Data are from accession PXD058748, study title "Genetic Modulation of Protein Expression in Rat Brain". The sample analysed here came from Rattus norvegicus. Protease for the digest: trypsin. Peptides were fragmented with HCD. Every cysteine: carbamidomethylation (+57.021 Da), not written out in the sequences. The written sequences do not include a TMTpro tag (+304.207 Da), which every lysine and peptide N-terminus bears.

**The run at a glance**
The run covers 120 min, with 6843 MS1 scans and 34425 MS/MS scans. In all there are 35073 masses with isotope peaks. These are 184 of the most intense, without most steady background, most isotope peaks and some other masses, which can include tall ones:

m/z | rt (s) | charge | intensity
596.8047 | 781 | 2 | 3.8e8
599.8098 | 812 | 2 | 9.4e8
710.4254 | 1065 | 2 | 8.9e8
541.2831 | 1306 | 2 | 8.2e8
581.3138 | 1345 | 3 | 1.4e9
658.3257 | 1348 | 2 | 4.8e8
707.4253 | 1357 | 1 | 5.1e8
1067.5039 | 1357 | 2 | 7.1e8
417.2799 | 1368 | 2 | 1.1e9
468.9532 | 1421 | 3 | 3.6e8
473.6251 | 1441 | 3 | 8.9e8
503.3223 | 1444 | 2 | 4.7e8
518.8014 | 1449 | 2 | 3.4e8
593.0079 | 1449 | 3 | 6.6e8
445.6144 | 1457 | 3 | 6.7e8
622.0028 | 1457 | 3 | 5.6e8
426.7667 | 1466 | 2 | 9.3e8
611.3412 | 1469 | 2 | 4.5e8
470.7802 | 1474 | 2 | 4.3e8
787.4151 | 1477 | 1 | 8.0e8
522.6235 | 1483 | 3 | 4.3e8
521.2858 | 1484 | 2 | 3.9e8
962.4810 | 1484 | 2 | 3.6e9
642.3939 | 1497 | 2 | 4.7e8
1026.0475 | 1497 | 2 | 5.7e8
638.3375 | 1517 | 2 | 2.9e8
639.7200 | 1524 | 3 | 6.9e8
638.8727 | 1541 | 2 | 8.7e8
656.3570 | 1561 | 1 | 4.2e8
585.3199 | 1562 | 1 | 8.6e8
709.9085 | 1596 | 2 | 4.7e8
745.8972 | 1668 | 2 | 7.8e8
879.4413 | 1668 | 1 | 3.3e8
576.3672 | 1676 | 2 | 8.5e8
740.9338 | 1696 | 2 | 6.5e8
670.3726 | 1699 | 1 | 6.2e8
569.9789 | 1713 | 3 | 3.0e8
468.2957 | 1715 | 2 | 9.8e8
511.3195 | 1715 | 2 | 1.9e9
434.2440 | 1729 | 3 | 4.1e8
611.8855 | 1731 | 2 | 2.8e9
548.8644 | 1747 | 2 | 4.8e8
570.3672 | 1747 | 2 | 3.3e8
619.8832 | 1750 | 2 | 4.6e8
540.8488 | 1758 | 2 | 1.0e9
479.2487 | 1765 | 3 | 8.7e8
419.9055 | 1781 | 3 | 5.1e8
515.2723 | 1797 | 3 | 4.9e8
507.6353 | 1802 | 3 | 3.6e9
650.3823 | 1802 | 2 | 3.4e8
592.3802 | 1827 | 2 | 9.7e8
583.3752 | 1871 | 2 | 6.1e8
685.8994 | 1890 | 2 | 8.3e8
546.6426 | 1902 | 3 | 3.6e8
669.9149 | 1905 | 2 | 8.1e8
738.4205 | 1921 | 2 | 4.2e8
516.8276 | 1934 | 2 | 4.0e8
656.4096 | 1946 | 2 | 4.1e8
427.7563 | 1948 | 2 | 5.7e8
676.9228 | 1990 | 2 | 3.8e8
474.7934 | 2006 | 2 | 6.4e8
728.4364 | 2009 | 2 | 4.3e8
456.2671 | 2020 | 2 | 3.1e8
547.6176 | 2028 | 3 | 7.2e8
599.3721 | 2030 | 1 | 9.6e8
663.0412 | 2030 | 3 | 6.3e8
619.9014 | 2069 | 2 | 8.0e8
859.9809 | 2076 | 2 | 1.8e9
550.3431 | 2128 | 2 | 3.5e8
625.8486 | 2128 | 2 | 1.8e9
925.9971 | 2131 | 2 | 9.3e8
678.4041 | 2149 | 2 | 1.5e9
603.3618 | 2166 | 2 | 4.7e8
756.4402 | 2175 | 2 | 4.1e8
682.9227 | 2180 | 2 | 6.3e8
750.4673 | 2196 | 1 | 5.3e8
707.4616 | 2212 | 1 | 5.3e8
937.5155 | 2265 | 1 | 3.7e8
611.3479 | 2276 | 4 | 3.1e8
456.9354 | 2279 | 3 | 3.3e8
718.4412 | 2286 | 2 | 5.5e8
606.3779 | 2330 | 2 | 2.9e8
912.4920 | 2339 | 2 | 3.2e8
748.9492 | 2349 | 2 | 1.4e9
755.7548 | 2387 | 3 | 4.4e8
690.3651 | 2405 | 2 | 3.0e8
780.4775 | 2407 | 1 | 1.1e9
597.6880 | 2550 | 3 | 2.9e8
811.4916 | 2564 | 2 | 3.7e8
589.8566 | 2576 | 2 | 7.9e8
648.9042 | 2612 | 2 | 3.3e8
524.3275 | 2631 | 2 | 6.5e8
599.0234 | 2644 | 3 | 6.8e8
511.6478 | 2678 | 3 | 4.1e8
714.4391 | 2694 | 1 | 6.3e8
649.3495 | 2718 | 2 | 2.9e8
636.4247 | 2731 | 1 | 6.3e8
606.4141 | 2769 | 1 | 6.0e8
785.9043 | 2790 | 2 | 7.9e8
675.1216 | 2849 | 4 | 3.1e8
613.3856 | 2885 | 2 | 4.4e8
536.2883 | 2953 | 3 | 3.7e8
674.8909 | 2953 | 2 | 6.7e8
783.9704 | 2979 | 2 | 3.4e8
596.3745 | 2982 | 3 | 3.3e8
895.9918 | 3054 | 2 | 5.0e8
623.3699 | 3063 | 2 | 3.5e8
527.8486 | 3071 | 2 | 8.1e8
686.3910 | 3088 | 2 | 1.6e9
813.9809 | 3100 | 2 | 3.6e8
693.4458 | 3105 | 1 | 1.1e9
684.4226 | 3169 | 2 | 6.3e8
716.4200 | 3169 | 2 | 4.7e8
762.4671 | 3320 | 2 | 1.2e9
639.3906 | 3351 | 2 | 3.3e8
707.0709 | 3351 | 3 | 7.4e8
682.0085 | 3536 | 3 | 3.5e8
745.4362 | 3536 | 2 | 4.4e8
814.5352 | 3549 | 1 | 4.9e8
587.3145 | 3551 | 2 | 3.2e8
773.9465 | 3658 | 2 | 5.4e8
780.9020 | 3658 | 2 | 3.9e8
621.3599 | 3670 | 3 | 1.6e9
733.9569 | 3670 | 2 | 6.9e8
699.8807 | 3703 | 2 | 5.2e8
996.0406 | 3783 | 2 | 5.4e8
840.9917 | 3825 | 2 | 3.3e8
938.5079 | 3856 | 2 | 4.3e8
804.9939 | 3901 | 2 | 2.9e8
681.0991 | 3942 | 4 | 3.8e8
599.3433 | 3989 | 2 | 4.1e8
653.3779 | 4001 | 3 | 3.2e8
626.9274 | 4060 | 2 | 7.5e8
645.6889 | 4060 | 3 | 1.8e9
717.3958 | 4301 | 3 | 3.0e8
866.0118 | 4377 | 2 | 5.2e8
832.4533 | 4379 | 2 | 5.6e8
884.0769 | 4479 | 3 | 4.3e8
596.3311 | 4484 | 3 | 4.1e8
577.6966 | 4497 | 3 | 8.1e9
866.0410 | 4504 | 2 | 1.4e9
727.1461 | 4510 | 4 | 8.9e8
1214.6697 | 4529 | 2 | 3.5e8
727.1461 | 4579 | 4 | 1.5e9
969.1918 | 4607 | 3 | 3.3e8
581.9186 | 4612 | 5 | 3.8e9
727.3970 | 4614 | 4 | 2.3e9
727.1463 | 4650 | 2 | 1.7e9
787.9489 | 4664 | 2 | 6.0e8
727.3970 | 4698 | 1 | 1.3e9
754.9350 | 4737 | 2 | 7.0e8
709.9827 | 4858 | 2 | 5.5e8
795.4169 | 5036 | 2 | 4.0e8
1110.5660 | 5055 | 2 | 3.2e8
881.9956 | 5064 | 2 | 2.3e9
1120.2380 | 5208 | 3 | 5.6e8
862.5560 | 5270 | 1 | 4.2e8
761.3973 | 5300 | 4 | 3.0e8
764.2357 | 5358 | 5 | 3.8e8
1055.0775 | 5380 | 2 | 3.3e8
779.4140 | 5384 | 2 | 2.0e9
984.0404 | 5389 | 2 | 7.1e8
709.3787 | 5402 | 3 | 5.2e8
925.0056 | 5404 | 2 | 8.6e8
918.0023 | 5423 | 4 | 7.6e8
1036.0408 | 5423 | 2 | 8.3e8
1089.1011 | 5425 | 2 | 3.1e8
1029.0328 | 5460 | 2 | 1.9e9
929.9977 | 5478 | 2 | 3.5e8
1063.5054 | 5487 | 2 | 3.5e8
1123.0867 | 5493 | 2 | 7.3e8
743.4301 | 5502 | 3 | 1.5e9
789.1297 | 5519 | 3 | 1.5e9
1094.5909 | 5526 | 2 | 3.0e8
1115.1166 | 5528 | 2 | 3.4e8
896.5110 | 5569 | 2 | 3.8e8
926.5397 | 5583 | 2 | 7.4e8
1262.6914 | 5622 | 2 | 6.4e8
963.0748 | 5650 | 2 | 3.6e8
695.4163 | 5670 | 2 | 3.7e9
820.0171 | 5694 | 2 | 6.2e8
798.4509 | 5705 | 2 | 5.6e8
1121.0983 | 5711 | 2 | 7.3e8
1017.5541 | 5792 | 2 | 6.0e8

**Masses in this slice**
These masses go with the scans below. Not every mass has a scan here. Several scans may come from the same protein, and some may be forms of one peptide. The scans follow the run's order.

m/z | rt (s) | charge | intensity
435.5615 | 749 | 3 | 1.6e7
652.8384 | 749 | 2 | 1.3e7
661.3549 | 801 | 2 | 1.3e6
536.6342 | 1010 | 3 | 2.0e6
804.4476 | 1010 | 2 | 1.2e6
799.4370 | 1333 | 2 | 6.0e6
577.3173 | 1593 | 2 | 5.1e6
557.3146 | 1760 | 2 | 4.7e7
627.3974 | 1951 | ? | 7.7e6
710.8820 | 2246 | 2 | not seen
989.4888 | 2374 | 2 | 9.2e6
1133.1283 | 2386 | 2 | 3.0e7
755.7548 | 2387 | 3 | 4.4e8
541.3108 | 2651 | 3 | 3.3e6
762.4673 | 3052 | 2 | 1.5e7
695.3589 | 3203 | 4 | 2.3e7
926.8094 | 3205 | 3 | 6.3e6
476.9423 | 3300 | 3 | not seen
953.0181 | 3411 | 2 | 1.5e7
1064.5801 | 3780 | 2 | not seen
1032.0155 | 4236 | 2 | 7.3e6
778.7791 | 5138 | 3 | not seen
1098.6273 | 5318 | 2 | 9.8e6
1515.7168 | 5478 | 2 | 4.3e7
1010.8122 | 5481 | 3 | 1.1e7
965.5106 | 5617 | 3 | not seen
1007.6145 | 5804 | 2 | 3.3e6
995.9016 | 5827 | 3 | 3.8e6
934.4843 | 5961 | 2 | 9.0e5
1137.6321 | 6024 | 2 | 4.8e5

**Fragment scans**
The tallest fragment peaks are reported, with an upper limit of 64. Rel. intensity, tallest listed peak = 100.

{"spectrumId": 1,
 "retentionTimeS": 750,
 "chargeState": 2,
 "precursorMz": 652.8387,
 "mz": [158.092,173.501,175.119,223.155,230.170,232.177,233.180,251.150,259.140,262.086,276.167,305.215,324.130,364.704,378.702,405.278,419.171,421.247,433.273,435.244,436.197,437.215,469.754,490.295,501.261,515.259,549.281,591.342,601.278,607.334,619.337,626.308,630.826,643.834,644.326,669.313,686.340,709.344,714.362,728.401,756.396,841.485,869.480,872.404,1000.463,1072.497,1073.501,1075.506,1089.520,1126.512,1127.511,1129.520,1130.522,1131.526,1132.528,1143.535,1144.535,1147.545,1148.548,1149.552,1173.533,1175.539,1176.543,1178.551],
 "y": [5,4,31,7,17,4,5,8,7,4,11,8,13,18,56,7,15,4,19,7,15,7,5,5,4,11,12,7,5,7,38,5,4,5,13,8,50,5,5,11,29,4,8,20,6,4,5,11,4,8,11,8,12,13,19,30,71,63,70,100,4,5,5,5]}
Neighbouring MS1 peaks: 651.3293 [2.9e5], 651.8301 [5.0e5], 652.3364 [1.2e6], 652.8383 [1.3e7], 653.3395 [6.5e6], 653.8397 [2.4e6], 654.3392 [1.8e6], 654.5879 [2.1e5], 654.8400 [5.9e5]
Fragment matches: 175.12: y1 +R, 276.17: y2 +T, 436.20: y3 +C, 549.28: y4 +I, 686.34: y5 +H, 872.40: y7 +GE, 433.27: b1 +Q, 490.30: b2 +G, 619.34: b3 +E, 756.40: b4 +H, 378.70: b4 2+, 869.48: b5 +I, 435.24: b5 2+, 515.26: b6 2+ +C, 158.09: y1-NH3, 259.14: y2-NH3, 419.17: y3-NH3, 669.31: y5-NH3, 405.28: a1, 591.34: a3, 728.40: a4, 841.49: a5, 643.83: precursor-H2O 2+, 644.33: precursor-NH3 2+, 324.13: GEH internal, 437.22: GEHI internal, 305.22: tag ion
Match: QGEHICTR
Probability: 99%
From: Actin-binding LIM protein 2 (Ablim2, Q6KC51)

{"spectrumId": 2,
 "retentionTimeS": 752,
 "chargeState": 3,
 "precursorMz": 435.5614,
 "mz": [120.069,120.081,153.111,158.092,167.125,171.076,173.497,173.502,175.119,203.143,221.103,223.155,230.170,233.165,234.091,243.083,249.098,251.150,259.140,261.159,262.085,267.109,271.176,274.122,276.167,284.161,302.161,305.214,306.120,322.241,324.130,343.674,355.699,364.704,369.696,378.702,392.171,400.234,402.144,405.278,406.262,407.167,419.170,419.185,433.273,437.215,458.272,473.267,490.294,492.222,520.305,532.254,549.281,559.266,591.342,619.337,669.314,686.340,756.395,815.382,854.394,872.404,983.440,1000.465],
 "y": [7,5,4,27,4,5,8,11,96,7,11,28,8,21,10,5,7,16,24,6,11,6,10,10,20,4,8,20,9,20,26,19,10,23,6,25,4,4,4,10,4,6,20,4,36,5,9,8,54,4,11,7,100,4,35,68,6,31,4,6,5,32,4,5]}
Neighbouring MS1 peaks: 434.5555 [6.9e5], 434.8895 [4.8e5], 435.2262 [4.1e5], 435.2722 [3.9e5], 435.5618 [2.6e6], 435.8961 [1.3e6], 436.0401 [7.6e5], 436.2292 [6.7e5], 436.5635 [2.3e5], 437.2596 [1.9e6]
Same neutral mass as scan 1, in a different charge state and at about the same time. The peaks in common include scan 1's b3, b4, b4 2+, y1, y2, y4, y5 and y7.
Fragment matches: 175.12: y1 +R, 276.17: y2 +T, 549.28: y4 +IC, 686.34: y5 +H, 343.67: y5 2+, 815.38: y6 +E, 872.40: y7 +G, 433.27: b1 +Q, 490.29: b2 +G, 619.34: b3 +E, 756.40: b4 +H, 378.70: b4 2+, 158.09: y1-NH3, 259.14: y2-NH3, 419.17: y3-NH3, 532.25: y4-NH3, 669.31: y5-NH3, 854.39: y7-H2O, 473.27: b2-NH3, 369.70: b4-H2O 2+, 405.28: a1, 591.34: a3, 223.16: HI-CO internal, 234.09: CT-CO internal, 249.10: EH-H2O internal, 251.15: HI internal, 262.09: CT internal, 267.11: EH internal, 274.12: IC internal, 306.12: GEH-H2O internal, 324.13: GEH internal, 437.22: GEHI internal, 305.21: tag ion
Match: QGEHICTR
Probability: 99%
From: Actin-binding LIM protein 2 (Ablim2, Q6KC51)

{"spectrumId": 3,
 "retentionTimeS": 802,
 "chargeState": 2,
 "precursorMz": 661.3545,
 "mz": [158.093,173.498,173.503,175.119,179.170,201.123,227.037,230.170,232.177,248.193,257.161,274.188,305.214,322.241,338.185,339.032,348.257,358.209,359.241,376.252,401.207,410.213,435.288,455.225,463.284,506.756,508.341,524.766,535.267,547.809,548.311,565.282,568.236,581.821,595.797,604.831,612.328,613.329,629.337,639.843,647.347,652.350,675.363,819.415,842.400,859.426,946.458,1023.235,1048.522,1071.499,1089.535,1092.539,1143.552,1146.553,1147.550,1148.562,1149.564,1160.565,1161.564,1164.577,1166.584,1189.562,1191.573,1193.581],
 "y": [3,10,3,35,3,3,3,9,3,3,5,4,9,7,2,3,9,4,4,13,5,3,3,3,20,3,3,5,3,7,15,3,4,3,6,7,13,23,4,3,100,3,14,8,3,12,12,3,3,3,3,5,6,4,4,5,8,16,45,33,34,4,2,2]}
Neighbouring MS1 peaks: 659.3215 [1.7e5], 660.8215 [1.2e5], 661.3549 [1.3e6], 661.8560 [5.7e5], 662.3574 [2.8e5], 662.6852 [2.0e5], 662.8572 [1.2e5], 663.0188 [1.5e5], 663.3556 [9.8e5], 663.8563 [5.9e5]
Fragment matches: 175.12: y1 +R, 274.19: y2 +V, 647.35: y6, 859.43: y8 +PD, 946.46: y9 +S, 376.25: b1 +A, 463.28: b2 +S, 675.36: b4 +PD, 819.42: b6 +GS, 1048.52: b8 +QT, 158.09: y1-NH3, 257.16: y2-NH3, 358.21: y3-NH3, 629.34: y6-H2O, 842.40: y8-NH3, 348.26: a1, 435.29: a2, 652.35: precursor-H2O 2+, 201.12: TV internal, 305.21: tag ion
Match: ASPDGSQTVR
Probability: 99%
From: Disks large-associated protein 1 (Dlgap1, P97836)

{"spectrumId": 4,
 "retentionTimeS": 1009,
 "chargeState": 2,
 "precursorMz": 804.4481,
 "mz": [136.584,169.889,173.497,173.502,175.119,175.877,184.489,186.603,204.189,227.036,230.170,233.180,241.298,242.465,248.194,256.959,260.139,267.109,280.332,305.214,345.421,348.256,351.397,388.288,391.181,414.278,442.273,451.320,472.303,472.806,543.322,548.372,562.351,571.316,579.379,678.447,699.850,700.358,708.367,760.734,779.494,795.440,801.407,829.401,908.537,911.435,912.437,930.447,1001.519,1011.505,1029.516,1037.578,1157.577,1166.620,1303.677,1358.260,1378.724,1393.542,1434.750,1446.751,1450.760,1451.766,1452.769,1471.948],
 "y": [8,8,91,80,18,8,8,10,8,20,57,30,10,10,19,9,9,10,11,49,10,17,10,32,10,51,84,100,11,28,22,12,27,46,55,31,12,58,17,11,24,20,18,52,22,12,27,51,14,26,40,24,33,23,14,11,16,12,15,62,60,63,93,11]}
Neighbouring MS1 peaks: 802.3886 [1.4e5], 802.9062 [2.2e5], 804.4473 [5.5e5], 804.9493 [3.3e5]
Fragment matches: 451.32: y1 +K, 579.38: y2 +Q, 678.45: y3 +V, 779.49: y4 +T, 908.54: y5 +E, 1037.58: y6 +E, 1166.62: y7 +E, 442.27: b1 +H, 571.32: b2 +E, 700.36: b3 +E, 829.40: b4 +E, 930.45: b5 +T, 1029.52: b6 +V, 1157.58: b7 +Q, 562.35: y2-NH3, 912.44: b5-H2O, 1011.51: b6-H2O, 414.28: a1, 543.32: a2, 801.41: a4, 1001.52: a6, 795.44: precursor-H2O 2+, 305.21: tag ion
Match: HEEETVQK
Probability: 99%
From: Rab3 GTPase-activating protein non-catalytic subunit (Rab3gap2, Q5U1Z0)

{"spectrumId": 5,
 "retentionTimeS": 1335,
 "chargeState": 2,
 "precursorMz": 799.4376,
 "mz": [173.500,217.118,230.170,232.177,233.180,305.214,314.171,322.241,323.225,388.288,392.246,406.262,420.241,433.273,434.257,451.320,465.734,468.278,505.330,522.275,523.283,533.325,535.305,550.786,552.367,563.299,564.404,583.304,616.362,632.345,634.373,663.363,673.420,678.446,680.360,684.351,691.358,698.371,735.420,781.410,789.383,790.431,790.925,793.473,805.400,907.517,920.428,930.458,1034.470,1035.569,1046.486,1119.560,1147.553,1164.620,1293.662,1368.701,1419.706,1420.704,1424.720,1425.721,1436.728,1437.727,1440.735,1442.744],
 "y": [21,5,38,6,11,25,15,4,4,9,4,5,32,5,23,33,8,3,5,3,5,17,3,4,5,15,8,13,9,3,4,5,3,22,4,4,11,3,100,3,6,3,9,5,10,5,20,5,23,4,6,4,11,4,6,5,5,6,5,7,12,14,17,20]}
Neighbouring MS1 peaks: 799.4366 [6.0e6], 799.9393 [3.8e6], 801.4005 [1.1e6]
Fragment matches: 451.32: y1 +K, 564.40: y2 +L, 678.45: y3 +N, 793.47: y4 +D, 907.52: y5 +N, 1035.57: y6 +Q, 1164.62: y7 +E, 434.26: b1 +E, 563.30: b2 +E, 691.36: b3 +Q, 805.40: b4 +N, 920.43: b5 +D, 1034.47: b6 +N, 1147.55: b7 +L, 406.26: a1, 535.31: a2, 663.36: a3, 1119.56: a7, 790.43: precursor-H2O 2+, 790.93: precursor-NH3 2+, 305.21: tag ion
Match: EEQNDNLK
Probability: 99%
From: Protein odr-4 homolog (Odr4, A0A8I6AVP7)

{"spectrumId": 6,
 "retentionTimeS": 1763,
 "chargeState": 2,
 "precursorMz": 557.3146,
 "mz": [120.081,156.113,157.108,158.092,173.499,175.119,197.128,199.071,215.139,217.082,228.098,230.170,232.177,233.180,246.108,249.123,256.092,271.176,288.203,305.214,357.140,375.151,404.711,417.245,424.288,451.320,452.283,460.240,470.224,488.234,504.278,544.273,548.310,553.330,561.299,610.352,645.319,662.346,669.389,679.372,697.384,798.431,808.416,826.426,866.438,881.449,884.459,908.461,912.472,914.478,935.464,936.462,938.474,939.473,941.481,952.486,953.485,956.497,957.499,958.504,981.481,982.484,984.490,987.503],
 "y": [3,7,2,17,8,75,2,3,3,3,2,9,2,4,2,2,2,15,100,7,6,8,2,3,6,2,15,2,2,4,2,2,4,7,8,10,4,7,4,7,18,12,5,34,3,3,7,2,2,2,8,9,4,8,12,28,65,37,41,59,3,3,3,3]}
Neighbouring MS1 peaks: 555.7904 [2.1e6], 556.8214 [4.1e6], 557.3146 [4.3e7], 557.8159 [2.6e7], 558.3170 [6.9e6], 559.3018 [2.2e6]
Fragment matches: 175.12: y1 +R, 288.20: y2 +I, 417.25: y3 +E, 504.28: y4 +S, 561.30: y5 +G, 662.35: y6 +T, 452.28: b1 +F, 553.33: b2 +T, 610.35: b3 +G, 697.38: b4 +S, 826.43: b5 +E, 157.11: y1-H2O, 158.09: y1-NH3, 271.18: y2-NH3, 544.27: y5-NH3, 645.32: y6-NH3, 679.37: b4-H2O, 808.42: b5-H2O, 424.29: a1, 669.39: a4, 798.43: a5, 548.31: precursor-H2O 2+, 199.07: SE-H2O internal, 217.08: SE internal, 228.10: TGS-H2O internal, 246.11: TGS internal, 375.15: TGSE internal, 120.08: imm. F, 305.21: tag ion
Match: FTGSEIR
Probability: 99%
From: Cytochrome b-c1 complex subunit 1, mitochondrial (Uqcrc1, Q68FY0) (or a close relative)

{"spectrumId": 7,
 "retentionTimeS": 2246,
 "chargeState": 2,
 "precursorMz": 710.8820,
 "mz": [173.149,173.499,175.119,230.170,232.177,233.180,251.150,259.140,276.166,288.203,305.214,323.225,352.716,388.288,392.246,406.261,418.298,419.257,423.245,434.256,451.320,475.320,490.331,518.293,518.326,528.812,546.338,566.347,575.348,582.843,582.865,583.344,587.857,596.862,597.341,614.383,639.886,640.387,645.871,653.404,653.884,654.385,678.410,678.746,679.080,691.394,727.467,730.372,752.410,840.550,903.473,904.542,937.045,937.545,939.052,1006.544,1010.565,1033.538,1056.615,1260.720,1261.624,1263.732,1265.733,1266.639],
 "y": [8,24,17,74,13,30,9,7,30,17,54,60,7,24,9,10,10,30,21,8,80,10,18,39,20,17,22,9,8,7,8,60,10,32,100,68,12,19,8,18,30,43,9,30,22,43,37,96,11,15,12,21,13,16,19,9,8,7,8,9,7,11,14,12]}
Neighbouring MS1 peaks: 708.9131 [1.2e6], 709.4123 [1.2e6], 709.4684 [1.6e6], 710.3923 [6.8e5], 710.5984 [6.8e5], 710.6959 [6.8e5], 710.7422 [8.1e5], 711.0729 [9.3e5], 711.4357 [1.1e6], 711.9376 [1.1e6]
Fragment matches: 175.12: y1 +R, 276.17: y2 +T, 518.29: y4 +LE, 730.37: y6 +PD, 406.26: b1 +T, 691.39: b4 +GLD, 903.47: b6 +PD, 259.14: y2-NH3, 305.21: tag ion
Match: TGLDPDLETR
Probability: 98%
From: Alanine--tRNA ligase, mitochondrial (Aars2, D3ZX08)

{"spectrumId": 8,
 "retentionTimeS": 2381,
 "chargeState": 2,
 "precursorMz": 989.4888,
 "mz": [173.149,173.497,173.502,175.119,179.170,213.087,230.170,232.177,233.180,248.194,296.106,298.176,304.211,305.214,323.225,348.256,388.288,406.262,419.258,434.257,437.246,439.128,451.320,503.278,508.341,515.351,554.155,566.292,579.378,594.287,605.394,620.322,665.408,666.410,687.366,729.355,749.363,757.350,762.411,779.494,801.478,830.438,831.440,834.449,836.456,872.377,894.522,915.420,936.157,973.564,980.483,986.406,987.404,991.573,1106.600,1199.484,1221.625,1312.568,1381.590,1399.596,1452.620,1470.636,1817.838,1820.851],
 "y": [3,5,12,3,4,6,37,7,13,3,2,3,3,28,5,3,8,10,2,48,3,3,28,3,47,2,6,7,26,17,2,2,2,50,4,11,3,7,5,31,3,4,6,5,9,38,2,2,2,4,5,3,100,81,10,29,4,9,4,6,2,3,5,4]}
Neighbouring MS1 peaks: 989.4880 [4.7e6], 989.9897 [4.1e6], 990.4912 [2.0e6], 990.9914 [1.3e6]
Fragment matches: 451.32: y1 +K, 508.34: y2 +G, 579.38: y3 +A, 666.41: y4 +S, 779.49: y5 +I, 894.52: y6 +D, 991.57: y7 +P, 1106.60: y8 +D, 1221.63: y9 +D, 434.26: b1 +E, 594.29: b2 +C, 757.35: b3 +Y, 872.38: b4 +D, 987.40: b5 +D, 1199.48: b7 +PD, 1312.57: b8 +I, 1399.60: b9 +S, 1470.64: b10 +A, 973.56: y7-H2O, 1381.59: b9-H2O, 1452.62: b10-H2O, 406.26: a1, 566.29: a2, 729.36: a3, 980.48: precursor-H2O 2+, 213.09: DP internal, 439.13: CYD internal, 554.16: CYDD internal, 305.21: tag ion
Match: ECYDDPDISAGK
Probability: 99%
From: Ubiquitin carboxyl-terminal hydrolase CYLD (Cyld, Q66H62)

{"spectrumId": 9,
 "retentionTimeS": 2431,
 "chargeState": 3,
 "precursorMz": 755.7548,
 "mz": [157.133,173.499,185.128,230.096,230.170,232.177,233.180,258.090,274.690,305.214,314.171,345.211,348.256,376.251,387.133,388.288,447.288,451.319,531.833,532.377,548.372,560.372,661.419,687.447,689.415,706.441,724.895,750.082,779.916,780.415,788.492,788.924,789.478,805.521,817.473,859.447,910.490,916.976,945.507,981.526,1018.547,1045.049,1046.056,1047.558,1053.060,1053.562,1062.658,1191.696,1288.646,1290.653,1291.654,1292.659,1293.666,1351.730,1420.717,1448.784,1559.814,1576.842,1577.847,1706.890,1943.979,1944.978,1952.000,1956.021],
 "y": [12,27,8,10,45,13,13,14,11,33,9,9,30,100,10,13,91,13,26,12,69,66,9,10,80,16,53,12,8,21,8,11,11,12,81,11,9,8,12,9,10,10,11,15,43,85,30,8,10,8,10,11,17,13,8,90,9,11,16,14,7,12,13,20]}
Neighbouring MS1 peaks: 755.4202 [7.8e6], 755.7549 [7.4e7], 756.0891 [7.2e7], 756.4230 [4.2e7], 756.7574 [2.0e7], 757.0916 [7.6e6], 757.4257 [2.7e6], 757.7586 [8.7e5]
Fragment matches: 451.32: y1 +K, 548.37: y2 +P, 274.69: y2 2+, 805.52: y4 +TR, 1062.66: y7 +GSL, 531.83: y7 2+, 1191.70: y8 +E, 1351.73: y9 +C, 1448.78: y10 +P, 724.90: y10 2+, 1576.84: y11 +Q, 788.92: y11 2+, 945.51: y14 2+ +ALE, 376.25: b1 +A, 447.29: b2 +A, 560.37: b3 +L, 689.42: b4 +E, 817.47: b5 +Q, 859.45: b13 2+, 687.45: y3-NH3, 788.49: y4-NH3, 1559.81: y11-NH3, 779.92: y11-H2O 2+, 780.42: y11-NH3 2+, 348.26: a1, 532.38: a3, 661.42: a4, 789.48: a5, 750.08: precursor-NH3 3+, 157.13: AL-CO internal, 185.13: AL internal, 230.10: PC-CO internal, 258.09: PC internal, 314.17: ALE internal, 387.13: PCE internal, 305.21: tag ion, 1577.85: y11 13C
Match: AALEQPCEGSLTRPK
Probability: 99%
From: Complexin-2 (Cplx2, P84087)

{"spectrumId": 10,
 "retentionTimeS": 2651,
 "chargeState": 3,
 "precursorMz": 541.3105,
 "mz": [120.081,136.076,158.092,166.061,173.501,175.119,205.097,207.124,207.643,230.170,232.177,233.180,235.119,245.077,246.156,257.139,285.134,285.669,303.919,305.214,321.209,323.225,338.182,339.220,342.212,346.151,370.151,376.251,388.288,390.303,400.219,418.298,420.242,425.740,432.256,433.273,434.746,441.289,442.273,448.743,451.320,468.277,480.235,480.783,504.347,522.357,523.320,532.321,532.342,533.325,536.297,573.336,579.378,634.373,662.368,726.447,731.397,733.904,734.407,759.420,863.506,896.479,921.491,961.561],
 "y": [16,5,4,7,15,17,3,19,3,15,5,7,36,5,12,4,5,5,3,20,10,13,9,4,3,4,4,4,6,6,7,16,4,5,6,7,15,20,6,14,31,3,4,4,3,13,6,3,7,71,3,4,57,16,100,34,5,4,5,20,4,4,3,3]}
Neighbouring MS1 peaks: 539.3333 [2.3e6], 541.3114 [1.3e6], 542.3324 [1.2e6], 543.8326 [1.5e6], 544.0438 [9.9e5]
Fragment matches: 451.32: y1 +K, 522.36: y2 +A, 579.38: y3 +G, 726.45: y4 +F, 863.51: y5 +H, 432.26: y5 2+, 480.78: y6 2+ +P, 418.30: b1 +L, 533.33: b2 +D, 662.37: b3 +E, 759.42: b4 +P, 896.48: b5 +H, 448.74: b5 2+, 504.35: y2-H2O, 536.30: y7-H2O 2+, 390.30: a1, 634.37: a3, 205.10: FG internal, 207.12: PH-CO internal, 235.12: PH internal, 245.08: DE internal, 257.14: HF-CO internal, 285.13: HF internal, 120.08: imm. F, 305.21: tag ion
Match: LDEPHFGAK
Probability: 99%
From: Protein phosphatase 1L (Ppm1l, A6J5N2)

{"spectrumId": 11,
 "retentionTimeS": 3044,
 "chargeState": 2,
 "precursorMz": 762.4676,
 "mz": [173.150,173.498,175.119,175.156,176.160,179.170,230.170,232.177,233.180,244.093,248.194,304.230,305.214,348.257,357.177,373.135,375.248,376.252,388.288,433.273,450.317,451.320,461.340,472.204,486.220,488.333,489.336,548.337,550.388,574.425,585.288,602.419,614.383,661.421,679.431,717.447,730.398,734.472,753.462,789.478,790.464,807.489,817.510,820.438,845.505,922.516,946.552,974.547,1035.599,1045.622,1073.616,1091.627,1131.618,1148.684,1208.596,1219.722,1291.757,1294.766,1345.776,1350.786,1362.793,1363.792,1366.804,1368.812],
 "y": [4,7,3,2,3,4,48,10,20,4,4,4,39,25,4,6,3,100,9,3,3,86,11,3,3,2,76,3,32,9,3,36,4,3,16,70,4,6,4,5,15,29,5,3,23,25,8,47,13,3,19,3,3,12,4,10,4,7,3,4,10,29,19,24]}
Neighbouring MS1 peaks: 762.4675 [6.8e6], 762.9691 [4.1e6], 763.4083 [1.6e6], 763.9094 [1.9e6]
Fragment matches: 451.32: y1 +K, 550.39: y2 +V, 679.43: y3 +E, 807.49: y4 +Q, 922.52: y5 +D, 1035.60: y6 +I, 1148.68: y7 +L, 376.25: b1 +A, 489.34: b2 +L, 602.42: b3 +I, 717.45: b4 +D, 845.51: b5 +Q, 974.55: b6 +E, 1073.62: b7 +V, 661.42: y3-H2O, 789.48: y4-H2O, 790.46: y4-NH3, 348.26: a1, 461.34: a2, 574.43: a3, 817.51: a5, 946.55: a6, 1045.62: a7, 753.46: precursor-H2O 2+, 244.09: DQ internal, 357.18: IDQ internal, 373.14: DQE internal, 472.20: DQEV internal, 486.22: IDQE internal, 305.21: tag ion
Match: ALIDQEVK
Probability: 99%
From: Acyl-protein thioesterase 1 (Lypla1, P70470)

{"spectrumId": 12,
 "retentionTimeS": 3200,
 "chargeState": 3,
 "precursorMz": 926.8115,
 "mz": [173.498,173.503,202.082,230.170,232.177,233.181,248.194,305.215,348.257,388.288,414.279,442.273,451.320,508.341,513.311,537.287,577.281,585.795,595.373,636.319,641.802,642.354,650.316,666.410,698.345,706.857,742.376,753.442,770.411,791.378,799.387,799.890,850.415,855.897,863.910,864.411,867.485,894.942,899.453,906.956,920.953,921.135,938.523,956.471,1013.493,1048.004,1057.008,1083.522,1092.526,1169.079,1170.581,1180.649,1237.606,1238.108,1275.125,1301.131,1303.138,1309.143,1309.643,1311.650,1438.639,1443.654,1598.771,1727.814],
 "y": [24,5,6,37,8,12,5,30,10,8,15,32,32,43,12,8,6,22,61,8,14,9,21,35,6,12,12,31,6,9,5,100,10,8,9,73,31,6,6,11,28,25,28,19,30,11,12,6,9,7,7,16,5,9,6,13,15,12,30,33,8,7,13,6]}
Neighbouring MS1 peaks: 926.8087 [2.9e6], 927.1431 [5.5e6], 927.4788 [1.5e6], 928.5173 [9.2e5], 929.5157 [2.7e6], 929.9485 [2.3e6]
Fragment matches: 451.32: y1 +K, 508.34: y2 +G, 595.37: y3 +S, 666.41: y4 +A, 753.44: y5 +S, 867.49: y6 +N, 938.52: y7 +A, 1180.65: y9 +EI, 1169.08: y19 2+, 442.27: b1 +H, 513.31: b2 +A, 642.35: b3 +E, 770.41: b4 +Q, 899.45: b5 +E, 1170.58: b7 +RD, 585.80: b7 2+, 650.32: b8 2+ +E, 706.86: b9 2+ +L, 742.38: b10 2+ +A, 1598.77: b11 +D, 799.89: b11 2+, 1727.81: b12 +E, 864.41: b12 2+, 920.95: b13 2+ +I, 956.47: b14 2+ +A, 1013.49: b15 2+ +N, 1057.01: b16 2+ +S, 1092.53: b17 2+ +A, 577.28: b7-NH3 2+, 641.80: b8-NH3 2+, 698.35: b9-NH3 2+, 791.38: b11-NH3 2+, 855.90: b12-NH3 2+, 1048.00: b16-H2O 2+, 1083.52: b17-H2O 2+, 414.28: a1, 921.14: precursor-NH3 3+, 202.08: NS internal, 305.22: tag ion
Match: HAEQERDELADEIANSASGK
Probability: 99%
From: Myosin-10 (Myh10, Q9JLT0)

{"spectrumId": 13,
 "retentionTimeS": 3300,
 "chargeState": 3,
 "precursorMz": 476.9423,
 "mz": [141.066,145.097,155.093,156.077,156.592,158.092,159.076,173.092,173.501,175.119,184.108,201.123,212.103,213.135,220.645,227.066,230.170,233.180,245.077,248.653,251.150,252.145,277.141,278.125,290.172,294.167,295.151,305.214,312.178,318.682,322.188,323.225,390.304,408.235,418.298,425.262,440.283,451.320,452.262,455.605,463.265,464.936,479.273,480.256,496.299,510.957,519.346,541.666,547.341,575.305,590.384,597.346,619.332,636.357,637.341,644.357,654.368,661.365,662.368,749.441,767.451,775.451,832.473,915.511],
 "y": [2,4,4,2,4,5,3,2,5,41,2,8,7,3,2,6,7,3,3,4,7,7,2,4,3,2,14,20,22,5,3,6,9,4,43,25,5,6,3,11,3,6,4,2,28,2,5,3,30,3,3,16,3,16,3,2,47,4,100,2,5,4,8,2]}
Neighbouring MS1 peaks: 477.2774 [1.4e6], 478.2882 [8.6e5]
Fragment matches: 175.12: y1 +R, 312.18: y2 +H, 156.59: y2 2+, 425.26: y3 +L, 213.14: y3 2+, 496.30: y4 +A, 248.65: y4 2+, 597.35: y5 +T, 654.37: y6 +G, 767.45: y7 +L, 418.30: b1 +L, 547.34: b2 +E, 662.37: b3 +D, 775.45: b4 +L, 832.47: b5 +G, 158.09: y1-NH3, 294.17: y2-H2O, 295.15: y2-NH3, 408.24: y3-NH3, 479.27: y4-NH3, 290.17: y5-H2O 2+, 636.36: y6-H2O, 637.34: y6-NH3, 318.68: y6-H2O 2+, 749.44: y7-H2O, 644.36: b3-H2O, 915.51: b6-H2O, 390.30: a1, 519.35: a2, 141.07: GT-H2O internal, 145.10: TA-CO internal, 159.08: GT internal, 173.09: TA internal, 227.07: ED-H2O internal, 245.08: ED internal, 251.15: LH internal, 322.19: ALH internal, 305.21: tag ion
Match: LEDLGTALHR
Probability: 99%
From: Inactive ADP-ribosyltransferase ARH2 (Adprhl1, Q5XIB3)

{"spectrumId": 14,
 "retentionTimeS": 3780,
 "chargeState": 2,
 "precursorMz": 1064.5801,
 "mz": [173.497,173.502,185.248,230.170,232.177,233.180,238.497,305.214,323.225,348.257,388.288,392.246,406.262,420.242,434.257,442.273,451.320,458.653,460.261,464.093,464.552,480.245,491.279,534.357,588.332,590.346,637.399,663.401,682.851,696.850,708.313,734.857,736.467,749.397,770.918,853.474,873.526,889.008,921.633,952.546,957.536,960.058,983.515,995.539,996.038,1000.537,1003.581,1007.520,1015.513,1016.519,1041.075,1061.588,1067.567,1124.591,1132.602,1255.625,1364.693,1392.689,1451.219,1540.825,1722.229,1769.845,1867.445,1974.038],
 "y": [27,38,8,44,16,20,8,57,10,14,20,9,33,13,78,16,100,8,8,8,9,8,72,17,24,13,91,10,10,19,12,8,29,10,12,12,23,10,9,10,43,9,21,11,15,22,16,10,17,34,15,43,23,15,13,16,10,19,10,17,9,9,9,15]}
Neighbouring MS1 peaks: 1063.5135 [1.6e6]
Fragment matches: 451.32: y1 +K, 637.40: y2 +W, 736.47: y3 +V, 873.53: y4 +H, 1061.59: y6 +GM, 1540.83: y11, 770.92: y11 2+, 434.26: b1 +E, 491.28: b2 +G, 588.33: b3 +P, 853.47: b6 +PPA, 952.55: b7 +V, 1067.57: b8 +D, 1124.59: b9 +G, 1255.63: b10 +M, 1392.69: b11 +H, 696.85: b11 2+, 406.26: a1, 1364.69: a11, 480.25: PPAVD internal, 305.21: tag ion
Match: EGPPPAVDGMHVWK
Probability: 99%
From: Prenylcysteine oxidase 1 (Pcyox1, Q99ML5)

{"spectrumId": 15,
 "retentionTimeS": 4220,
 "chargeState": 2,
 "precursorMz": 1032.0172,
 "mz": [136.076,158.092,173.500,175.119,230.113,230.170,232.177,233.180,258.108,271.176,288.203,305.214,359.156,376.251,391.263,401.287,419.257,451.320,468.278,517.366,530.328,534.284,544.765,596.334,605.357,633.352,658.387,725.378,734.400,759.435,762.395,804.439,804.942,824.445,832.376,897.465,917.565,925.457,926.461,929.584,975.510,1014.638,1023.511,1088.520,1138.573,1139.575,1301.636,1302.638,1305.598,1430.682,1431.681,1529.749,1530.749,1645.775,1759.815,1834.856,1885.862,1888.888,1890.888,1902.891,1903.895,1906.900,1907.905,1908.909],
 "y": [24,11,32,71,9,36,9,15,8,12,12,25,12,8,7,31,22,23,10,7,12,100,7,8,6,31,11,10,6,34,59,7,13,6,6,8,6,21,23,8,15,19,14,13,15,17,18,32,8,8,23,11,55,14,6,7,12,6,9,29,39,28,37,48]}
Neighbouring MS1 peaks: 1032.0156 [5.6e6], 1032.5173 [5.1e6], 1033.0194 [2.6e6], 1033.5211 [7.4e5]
Fragment matches: 175.12: y1 +R, 288.20: y2 +L, 401.29: y3 +L, 530.33: y4 +E, 658.39: y5 +Q, 759.44: y6 +T, 975.51: y8 +SE, 1138.57: y9 +Y, 1301.64: y10 +Y, 1430.68: y11 +E, 1529.75: y12 +V, 419.26: b1 +N, 534.28: b2 +D, 633.35: b3 +V, 762.40: b4 +E, 925.46: b5 +Y, 1088.52: b6 +Y, 158.09: y1-NH3, 271.18: y2-NH3, 391.26: a1, 605.36: a3, 734.40: a4, 897.47: a5, 1023.51: precursor-NH3 2+, 230.11: TQ internal, 258.11: QE internal, 359.16: ETQ internal, 136.08: imm. Y, 305.21: tag ion, 926.46: b5 13C, 1139.58: y9 13C
Match: NDVEYYSETQELLR
Probability: 99%
From: Ubiquitin carboxyl-terminal hydrolase CYLD (Cyld, Q66H62)

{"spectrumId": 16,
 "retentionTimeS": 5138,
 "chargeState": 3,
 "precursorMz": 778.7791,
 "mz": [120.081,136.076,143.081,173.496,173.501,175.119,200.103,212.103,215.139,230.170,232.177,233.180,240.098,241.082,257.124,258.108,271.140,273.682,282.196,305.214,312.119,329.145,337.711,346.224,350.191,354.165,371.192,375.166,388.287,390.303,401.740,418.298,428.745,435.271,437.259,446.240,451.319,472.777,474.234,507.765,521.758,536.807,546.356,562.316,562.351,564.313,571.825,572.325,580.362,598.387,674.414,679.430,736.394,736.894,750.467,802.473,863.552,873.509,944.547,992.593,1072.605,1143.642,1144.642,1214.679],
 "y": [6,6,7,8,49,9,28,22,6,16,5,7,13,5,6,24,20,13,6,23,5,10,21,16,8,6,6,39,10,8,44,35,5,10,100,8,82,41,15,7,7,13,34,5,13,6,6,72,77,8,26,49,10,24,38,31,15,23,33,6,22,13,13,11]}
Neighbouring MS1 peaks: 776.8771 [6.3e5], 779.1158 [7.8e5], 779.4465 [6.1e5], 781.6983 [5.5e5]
Fragment matches: 451.32: y1 +K, 580.36: y2 +E, 679.43: y3 +V, 750.47: y4 +A, 863.55: y5 +L, 992.59: y6 +E, 418.30: b1 +L, 546.36: b2 +Q, 674.41: b3 +Q, 802.47: b4 +Q, 873.51: b5 +A, 944.55: b6 +A, 1072.61: b7 +Q, 1143.64: b8 +A, 1214.68: b9 +A, 562.35: y2-H2O, 390.30: a1, 271.14: QAA internal, 329.15: AQE internal, 371.19: QEL internal, 305.21: tag ion, 1144.64: b8 13C
Match: LQQQAAQAAQELAVEK
Probability: 99%
From: Early endosome antigen 1 (Eea1, A0A8I6AIN6)

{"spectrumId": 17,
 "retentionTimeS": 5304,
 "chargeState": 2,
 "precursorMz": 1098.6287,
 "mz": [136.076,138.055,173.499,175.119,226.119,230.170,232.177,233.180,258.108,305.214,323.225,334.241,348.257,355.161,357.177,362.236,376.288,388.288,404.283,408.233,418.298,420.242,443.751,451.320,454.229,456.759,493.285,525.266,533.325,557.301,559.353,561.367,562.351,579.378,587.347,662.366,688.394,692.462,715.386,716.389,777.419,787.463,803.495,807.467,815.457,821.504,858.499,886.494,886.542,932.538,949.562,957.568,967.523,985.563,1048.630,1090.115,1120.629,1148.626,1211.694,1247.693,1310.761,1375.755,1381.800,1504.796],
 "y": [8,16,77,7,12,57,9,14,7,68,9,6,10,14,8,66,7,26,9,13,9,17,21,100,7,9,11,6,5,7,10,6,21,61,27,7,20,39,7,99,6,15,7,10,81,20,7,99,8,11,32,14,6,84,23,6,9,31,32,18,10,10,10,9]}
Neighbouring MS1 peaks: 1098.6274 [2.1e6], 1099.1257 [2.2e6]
Fragment matches: 451.32: y1 +K, 579.38: y2 +Q, 692.46: y3 +I, 821.50: y4 +E, 949.56: y5 +Q, 1048.63: y6 +V, 1211.69: y7 +Y, 1310.76: y8 +V, 1381.80: y9 +A, 362.24: b1 +G, 587.35: b3 +PQ, 716.39: b4 +E, 815.46: b5 +V, 886.49: b6 +A, 985.56: b7 +V, 1148.63: b8 +Y, 1247.69: b9 +V, 1375.76: b10 +Q, 1504.80: b11 +E, 561.37: y2-H2O, 562.35: y2-NH3, 803.50: y4-H2O, 932.54: y5-NH3, 334.24: a1, 559.35: a3, 688.39: a4, 787.46: a5, 858.50: a6, 957.57: a7, 1120.63: a8, 1090.12: precursor-NH3 2+, 226.12: PQ internal, 258.11: QE internal, 355.16: PQE internal, 357.18: QEV internal, 454.23: PQEV internal, 525.27: PQEVA internal, 136.08: imm. Y, 305.21: tag ion
Match: GPQEVAVYVQEIQK
Probability: 99%
From: Early endosome antigen 1 (Eea1, A0A8I6AIN6)

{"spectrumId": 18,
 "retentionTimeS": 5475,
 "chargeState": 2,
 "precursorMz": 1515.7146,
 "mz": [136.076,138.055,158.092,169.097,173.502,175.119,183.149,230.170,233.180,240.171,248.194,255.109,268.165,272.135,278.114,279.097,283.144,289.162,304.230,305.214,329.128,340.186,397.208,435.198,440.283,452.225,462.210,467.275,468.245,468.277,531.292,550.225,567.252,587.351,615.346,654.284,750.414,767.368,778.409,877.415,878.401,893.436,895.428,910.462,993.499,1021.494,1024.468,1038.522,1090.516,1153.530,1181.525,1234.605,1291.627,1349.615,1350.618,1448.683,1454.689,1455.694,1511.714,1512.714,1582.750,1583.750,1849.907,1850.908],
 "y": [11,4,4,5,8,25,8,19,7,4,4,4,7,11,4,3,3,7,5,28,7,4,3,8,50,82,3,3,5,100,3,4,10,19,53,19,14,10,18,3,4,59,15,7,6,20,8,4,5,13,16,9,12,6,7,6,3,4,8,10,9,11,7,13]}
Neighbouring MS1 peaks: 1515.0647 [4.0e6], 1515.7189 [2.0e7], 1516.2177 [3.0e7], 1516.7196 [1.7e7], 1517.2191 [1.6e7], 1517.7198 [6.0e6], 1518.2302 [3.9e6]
Fragment matches: 175.12: y1 +R, 289.16: y2 +N, 452.23: y3 +Y, 567.25: y4 +D, 654.28: y5 +S, 767.37: y6 +L, 895.43: y7 +Q, 1024.47: y8 +E, 1234.61: y10 +PI, 1291.63: y11 +G, 1454.69: y12 +Y, 1511.71: y13 +G, 1582.75: y14 +A, 1849.91: y17 +PAV, 468.28: b1 +Y, 615.35: b2 +F, 778.41: b3 +Y, 893.44: b4 +D, 1021.49: b5 +Q, 1181.53: b6 +C, 1349.62: b8 +PA, 1448.68: b9 +V, 158.09: y1-NH3, 272.14: y2-NH3, 435.20: y3-NH3, 550.23: y4-NH3, 877.42: y7-H2O, 878.40: y7-NH3, 440.28: a1, 587.35: a2, 750.41: a3, 993.50: a5, 1153.53: a6, 169.10: PA internal, 268.17: PAV internal, 278.11: YN internal, 279.10: YD internal, 329.13: CPA internal, 340.19: PIE internal, 397.21: GPIE internal, 468.25: PIEQ internal, 136.08: imm. Y, 305.21: tag ion, 1350.62: b8 13C, 1455.69: y12 13C, 1512.71: y13 13C, 1583.75: y14 13C, 1850.91: y17 13C
Match: YFYDQCPAVAGYGPIEQLSDYNR
Probability: 99%
From: Cytochrome b-c1 complex subunit 1, mitochondrial (Uqcrc1, Q68FY0)

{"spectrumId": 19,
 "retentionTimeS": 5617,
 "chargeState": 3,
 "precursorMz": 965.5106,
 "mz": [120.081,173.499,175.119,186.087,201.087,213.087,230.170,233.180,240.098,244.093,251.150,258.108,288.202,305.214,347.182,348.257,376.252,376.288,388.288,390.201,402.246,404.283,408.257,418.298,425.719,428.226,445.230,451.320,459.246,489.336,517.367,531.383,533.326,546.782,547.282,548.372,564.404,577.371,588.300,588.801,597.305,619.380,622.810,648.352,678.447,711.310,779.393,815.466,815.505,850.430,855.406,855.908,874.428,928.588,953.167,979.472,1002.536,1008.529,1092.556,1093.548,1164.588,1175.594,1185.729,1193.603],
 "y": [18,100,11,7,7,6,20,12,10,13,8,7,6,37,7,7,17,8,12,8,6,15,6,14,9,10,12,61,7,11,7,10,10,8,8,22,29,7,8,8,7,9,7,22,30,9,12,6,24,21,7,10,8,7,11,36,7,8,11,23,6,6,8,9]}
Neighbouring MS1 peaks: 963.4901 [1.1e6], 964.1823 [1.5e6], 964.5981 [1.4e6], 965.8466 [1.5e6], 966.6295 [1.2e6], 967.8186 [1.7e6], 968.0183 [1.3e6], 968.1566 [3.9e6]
Fragment matches: 451.32: y1 +K, 564.40: y2 +L, 678.45: y3 +N, 815.51: y4 +H, 408.26: y4 2+, 928.59: y5 +L, 1185.73: y8 +ASV, 404.28: b1 +V, 533.33: b2 +E, 648.35: b3 +D, 779.39: b4 +M, 850.43: b5 +A, 979.47: b6 +E, 1092.56: b7 +L, 1193.60: b8 +T, 1175.59: b8-H2O, 376.29: a1, 305.21: tag ion
Match: VEDMAELTCLNEASVLHNLK
Probability: 99%
From: Myosin-10 (Myh10, Q9JLT0) (or a close relative)

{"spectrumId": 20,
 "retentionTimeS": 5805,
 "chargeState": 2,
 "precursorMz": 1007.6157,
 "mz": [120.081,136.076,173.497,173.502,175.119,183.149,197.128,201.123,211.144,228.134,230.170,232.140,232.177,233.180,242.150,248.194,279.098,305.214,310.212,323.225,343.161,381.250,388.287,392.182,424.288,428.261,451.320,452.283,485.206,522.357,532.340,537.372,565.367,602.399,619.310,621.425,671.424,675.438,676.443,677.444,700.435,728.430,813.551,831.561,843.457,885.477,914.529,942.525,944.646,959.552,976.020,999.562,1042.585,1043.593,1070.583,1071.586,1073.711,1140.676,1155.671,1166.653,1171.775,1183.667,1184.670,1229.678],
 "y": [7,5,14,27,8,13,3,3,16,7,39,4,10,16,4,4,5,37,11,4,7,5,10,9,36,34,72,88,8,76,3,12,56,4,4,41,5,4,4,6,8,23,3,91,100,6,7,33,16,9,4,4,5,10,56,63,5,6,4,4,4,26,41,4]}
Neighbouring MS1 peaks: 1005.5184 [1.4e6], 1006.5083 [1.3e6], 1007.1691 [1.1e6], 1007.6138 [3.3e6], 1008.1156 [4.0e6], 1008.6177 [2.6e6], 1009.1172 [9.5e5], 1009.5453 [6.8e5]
Fragment matches: 451.32: y1 +K, 522.36: y2 +A, 621.43: y3 +V, 831.56: y5 +PI, 944.65: y6 +L, 1171.78: y8 +VQ, 452.28: b1 +F, 565.37: b2 +L, 728.43: b3 +Y, 843.46: b4 +D, 942.53: b5 +V, 1070.58: b6 +Q, 1183.67: b7 +L, 424.29: a1, 537.37: a2, 700.44: a3, 914.53: a5, 1042.59: a6, 1155.67: a7, 183.15: LP-CO internal, 211.14: LP internal, 228.13: VQ internal, 242.15: QL internal, 279.10: YD internal, 310.21: PIV internal, 343.16: DVQ internal, 381.25: PIVA internal, 392.18: LYD internal, 120.08: imm. F, 136.08: imm. Y, 305.21: tag ion, 1071.59: b6 13C
Match: FLYDVQLPIVAK
Probability: 99%
From: Monofunctional C1-tetrahydrofolate synthase, mitochondrial (Mthfd1l, B2GUZ3)

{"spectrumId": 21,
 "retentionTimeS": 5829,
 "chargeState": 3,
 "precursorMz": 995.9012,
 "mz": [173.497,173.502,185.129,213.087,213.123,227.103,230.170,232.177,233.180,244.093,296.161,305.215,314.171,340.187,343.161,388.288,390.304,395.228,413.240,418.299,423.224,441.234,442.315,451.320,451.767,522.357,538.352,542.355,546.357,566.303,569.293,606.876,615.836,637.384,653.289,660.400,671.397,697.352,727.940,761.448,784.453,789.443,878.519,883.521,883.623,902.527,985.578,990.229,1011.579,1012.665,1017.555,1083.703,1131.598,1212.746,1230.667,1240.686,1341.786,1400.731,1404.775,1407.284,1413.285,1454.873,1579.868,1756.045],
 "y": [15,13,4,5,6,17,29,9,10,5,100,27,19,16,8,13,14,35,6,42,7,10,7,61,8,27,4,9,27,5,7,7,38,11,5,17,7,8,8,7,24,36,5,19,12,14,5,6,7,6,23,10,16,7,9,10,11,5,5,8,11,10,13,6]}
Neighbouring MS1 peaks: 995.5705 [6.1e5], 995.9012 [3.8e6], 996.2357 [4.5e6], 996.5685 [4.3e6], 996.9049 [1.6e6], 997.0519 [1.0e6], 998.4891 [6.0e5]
Fragment matches: 451.32: y1 +K, 883.62: y2 +K, 442.32: y2 2+, 1012.67: y3 +E, 1083.70: y4 +A, 542.36: y4 2+, 1212.75: y5 +E, 606.88: y5 2+, 1341.79: y6 +E, 671.40: y6 2+, 1454.87: y7 +L, 727.94: y7 2+, 1756.05: y10 +STL, 878.52: y10 2+, 418.30: b1 +L, 546.36: b2 +Q, 660.40: b3 +N, 789.44: b4 +E, 902.53: b5 +L, 1017.56: b6 +D, 1131.60: b7 +N, 1230.67: b8 +V, 1400.73: b10-H2O, 390.30: a1, 761.45: a4, 990.23: precursor-NH3 3+, 343.16: LDN internal, 305.22: tag ion
Match: LQNELDNVSTLLEEAEKK
Probability: 99%
From: Myosin-10 (Myh10, Q9JLT0)

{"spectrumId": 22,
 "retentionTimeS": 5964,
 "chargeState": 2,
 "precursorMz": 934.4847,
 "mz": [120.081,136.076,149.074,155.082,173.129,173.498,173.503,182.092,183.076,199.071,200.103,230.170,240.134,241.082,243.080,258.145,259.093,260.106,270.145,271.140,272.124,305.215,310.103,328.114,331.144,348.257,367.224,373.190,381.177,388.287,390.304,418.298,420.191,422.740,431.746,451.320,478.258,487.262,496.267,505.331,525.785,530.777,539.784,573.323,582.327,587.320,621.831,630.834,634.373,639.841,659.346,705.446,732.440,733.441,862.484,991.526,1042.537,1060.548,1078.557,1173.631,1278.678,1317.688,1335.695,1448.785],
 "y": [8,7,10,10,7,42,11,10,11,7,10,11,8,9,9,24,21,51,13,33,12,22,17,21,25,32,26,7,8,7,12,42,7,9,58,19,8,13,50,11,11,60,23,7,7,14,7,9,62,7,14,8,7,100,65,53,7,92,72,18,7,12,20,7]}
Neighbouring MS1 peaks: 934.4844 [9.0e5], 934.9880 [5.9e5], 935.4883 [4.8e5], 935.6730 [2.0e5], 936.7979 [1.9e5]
Fragment matches: 420.19: y4, 418.30: b1 +L, 505.33: b2 +S, 634.37: b3 +E, 733.44: b4 +V, 862.48: b5 +E, 991.53: b6 +E, 1078.56: b7 +S, 1278.68: b9 +IS, 1335.70: b10 +G, 1448.79: b11 +L, 271.14: y3-H2O, 272.12: y3-NH3, 1060.55: b7-H2O, 1173.63: b8-H2O, 1317.69: b10-H2O, 390.30: a1, 705.45: a4, 200.10: QA internal, 240.13: ISG-H2O internal, 241.08: EE-H2O internal, 258.15: ISG internal, 259.09: EE internal, 260.11: MQ internal, 331.14: MQA internal, 373.19: LMQ internal, 305.22: tag ion
Match: LSEVEESISGLMQAA
Probability: 99%
From: COMM domain-containing protein 1 (rCG_23272, A6JQ61)

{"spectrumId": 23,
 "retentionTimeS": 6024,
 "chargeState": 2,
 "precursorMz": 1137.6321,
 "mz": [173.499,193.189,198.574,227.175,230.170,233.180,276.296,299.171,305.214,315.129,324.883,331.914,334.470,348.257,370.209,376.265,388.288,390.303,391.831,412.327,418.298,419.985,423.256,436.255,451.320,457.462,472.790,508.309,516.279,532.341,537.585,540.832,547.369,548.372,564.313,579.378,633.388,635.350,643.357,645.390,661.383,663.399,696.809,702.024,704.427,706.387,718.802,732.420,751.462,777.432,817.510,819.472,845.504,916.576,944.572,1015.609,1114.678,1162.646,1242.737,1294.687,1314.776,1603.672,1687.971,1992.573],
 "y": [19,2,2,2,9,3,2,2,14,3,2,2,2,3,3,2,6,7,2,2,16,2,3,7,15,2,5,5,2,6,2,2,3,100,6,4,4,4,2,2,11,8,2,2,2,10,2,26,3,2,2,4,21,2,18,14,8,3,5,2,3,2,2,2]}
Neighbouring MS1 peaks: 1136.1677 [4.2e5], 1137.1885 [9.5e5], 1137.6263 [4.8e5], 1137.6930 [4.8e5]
Fragment matches: 451.32: y1 +K, 579.38: y2 +Q, 751.46: y4 +TA, 436.26: b1 +M, 564.31: b2 +Q, 635.35: b3 +A, 706.39: b4 +A, 819.47: b5 +I, 1162.65: b8 +TEL, 633.39: y3-NH3, 305.21: tag ion
Match: MQAAITELMVMTAQK
Probability: 90%
From: Early endosome antigen 1 (Eea1, A0A8I6AIN6)
Probably mixed in: INEAIVAVQAIIADPK (2+, m/z 1137.19): 532.34: b2, 548.37: y2, 661.38: b3, 663.40: y3, 732.42: b4, 845.50: b5, 944.57: b6, 1015.61: b7, 1114.68: b8, 1242.74: b9

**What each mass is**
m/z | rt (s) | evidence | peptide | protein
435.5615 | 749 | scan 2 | QGEHICTR | Ablim2
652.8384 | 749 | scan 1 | QGEHICTR | Ablim2
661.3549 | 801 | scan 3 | ASPDGSQTVR | Dlgap1
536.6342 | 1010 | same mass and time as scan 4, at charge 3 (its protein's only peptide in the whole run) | HEEETVQK | Rab3gap2 (rests on one peptide)
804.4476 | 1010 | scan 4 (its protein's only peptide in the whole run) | HEEETVQK | Rab3gap2 (rests on one peptide)
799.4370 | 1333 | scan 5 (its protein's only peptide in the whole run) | EEQNDNLK | Odr4 (rests on one peptide)
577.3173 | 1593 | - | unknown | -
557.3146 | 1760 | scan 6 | FTGSEIR | Uqcrc1 (or a close relative)
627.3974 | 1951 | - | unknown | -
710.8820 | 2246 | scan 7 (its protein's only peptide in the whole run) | TGLDPDLETR | Aars2 (rests on one peptide)
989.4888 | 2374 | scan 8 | ECYDDPDISAGK | Cyld
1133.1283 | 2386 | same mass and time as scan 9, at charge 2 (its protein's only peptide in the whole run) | AALEQPCEGSLTRPK | Cplx2 (rests on one peptide)
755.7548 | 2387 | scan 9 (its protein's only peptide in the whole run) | AALEQPCEGSLTRPK | Cplx2 (rests on one peptide)
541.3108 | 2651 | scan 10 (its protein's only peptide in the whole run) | LDEPHFGAK | Ppm1l (rests on one peptide)
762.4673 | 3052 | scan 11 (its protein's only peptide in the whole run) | ALIDQEVK | Lypla1 (rests on one peptide)
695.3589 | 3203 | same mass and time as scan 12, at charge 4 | HAEQERDELADEIANSASGK | Myh10
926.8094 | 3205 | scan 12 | HAEQERDELADEIANSASGK | Myh10
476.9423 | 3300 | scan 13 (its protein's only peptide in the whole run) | LEDLGTALHR | Adprhl1 (rests on one peptide)
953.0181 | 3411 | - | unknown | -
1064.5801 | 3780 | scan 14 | EGPPPAVDGMHVWK | Pcyox1
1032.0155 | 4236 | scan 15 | NDVEYYSETQELLR | Cyld
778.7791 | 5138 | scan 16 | LQQQAAQAAQELAVEK | Eea1
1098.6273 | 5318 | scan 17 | GPQEVAVYVQEIQK | Eea1
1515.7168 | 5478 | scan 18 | YFYDQCPAVAGYGPIEQLSDYNR | Uqcrc1
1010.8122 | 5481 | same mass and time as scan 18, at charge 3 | YFYDQCPAVAGYGPIEQLSDYNR | Uqcrc1
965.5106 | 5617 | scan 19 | VEDMAELTCLNEASVLHNLK | Myh10 (or a close relative)
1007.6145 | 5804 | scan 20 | FLYDVQLPIVAK | Mthfd1l
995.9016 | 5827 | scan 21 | LQNELDNVSTLLEEAEKK | Myh10
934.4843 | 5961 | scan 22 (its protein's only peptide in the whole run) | LSEVEESISGLMQAA | COMM domain-containing protein 1 (A6JQ61) (rests on one peptide)
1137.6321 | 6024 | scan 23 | MQAAITELMVMTAQK | Eea1

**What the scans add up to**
- Scans 6 and 18: 2 peptides of Cytochrome b-c1 complex subunit 1, mitochondrial (Uqcrc1, Q68FY0). These scans cover residues 270-276 and 448-470 of its 480 residues. 1 of the peptides could also come from a close relative.
- Scans 8 and 15: 2 peptides of Ubiquitin carboxyl-terminal hydrolase CYLD (Cyld, Q66H62). These scans cover residues 625-638 and 798-809 of its 953 residues.
- Scans 12, 19 and 21: 3 peptides of Myosin-10 (Myh10, Q9JLT0). These scans cover residues 87-106, 1285-1302 and 1705-1724 of its 1976 residues. 1 of the peptides could also come from a close relative.
- Scans 16, 17 and 23: 3 peptides of Early endosome antigen 1 (Eea1, A0A8I6AIN6). These scans cover residues 426-439, 981-995 and 1143-1158 of its 1558 residues.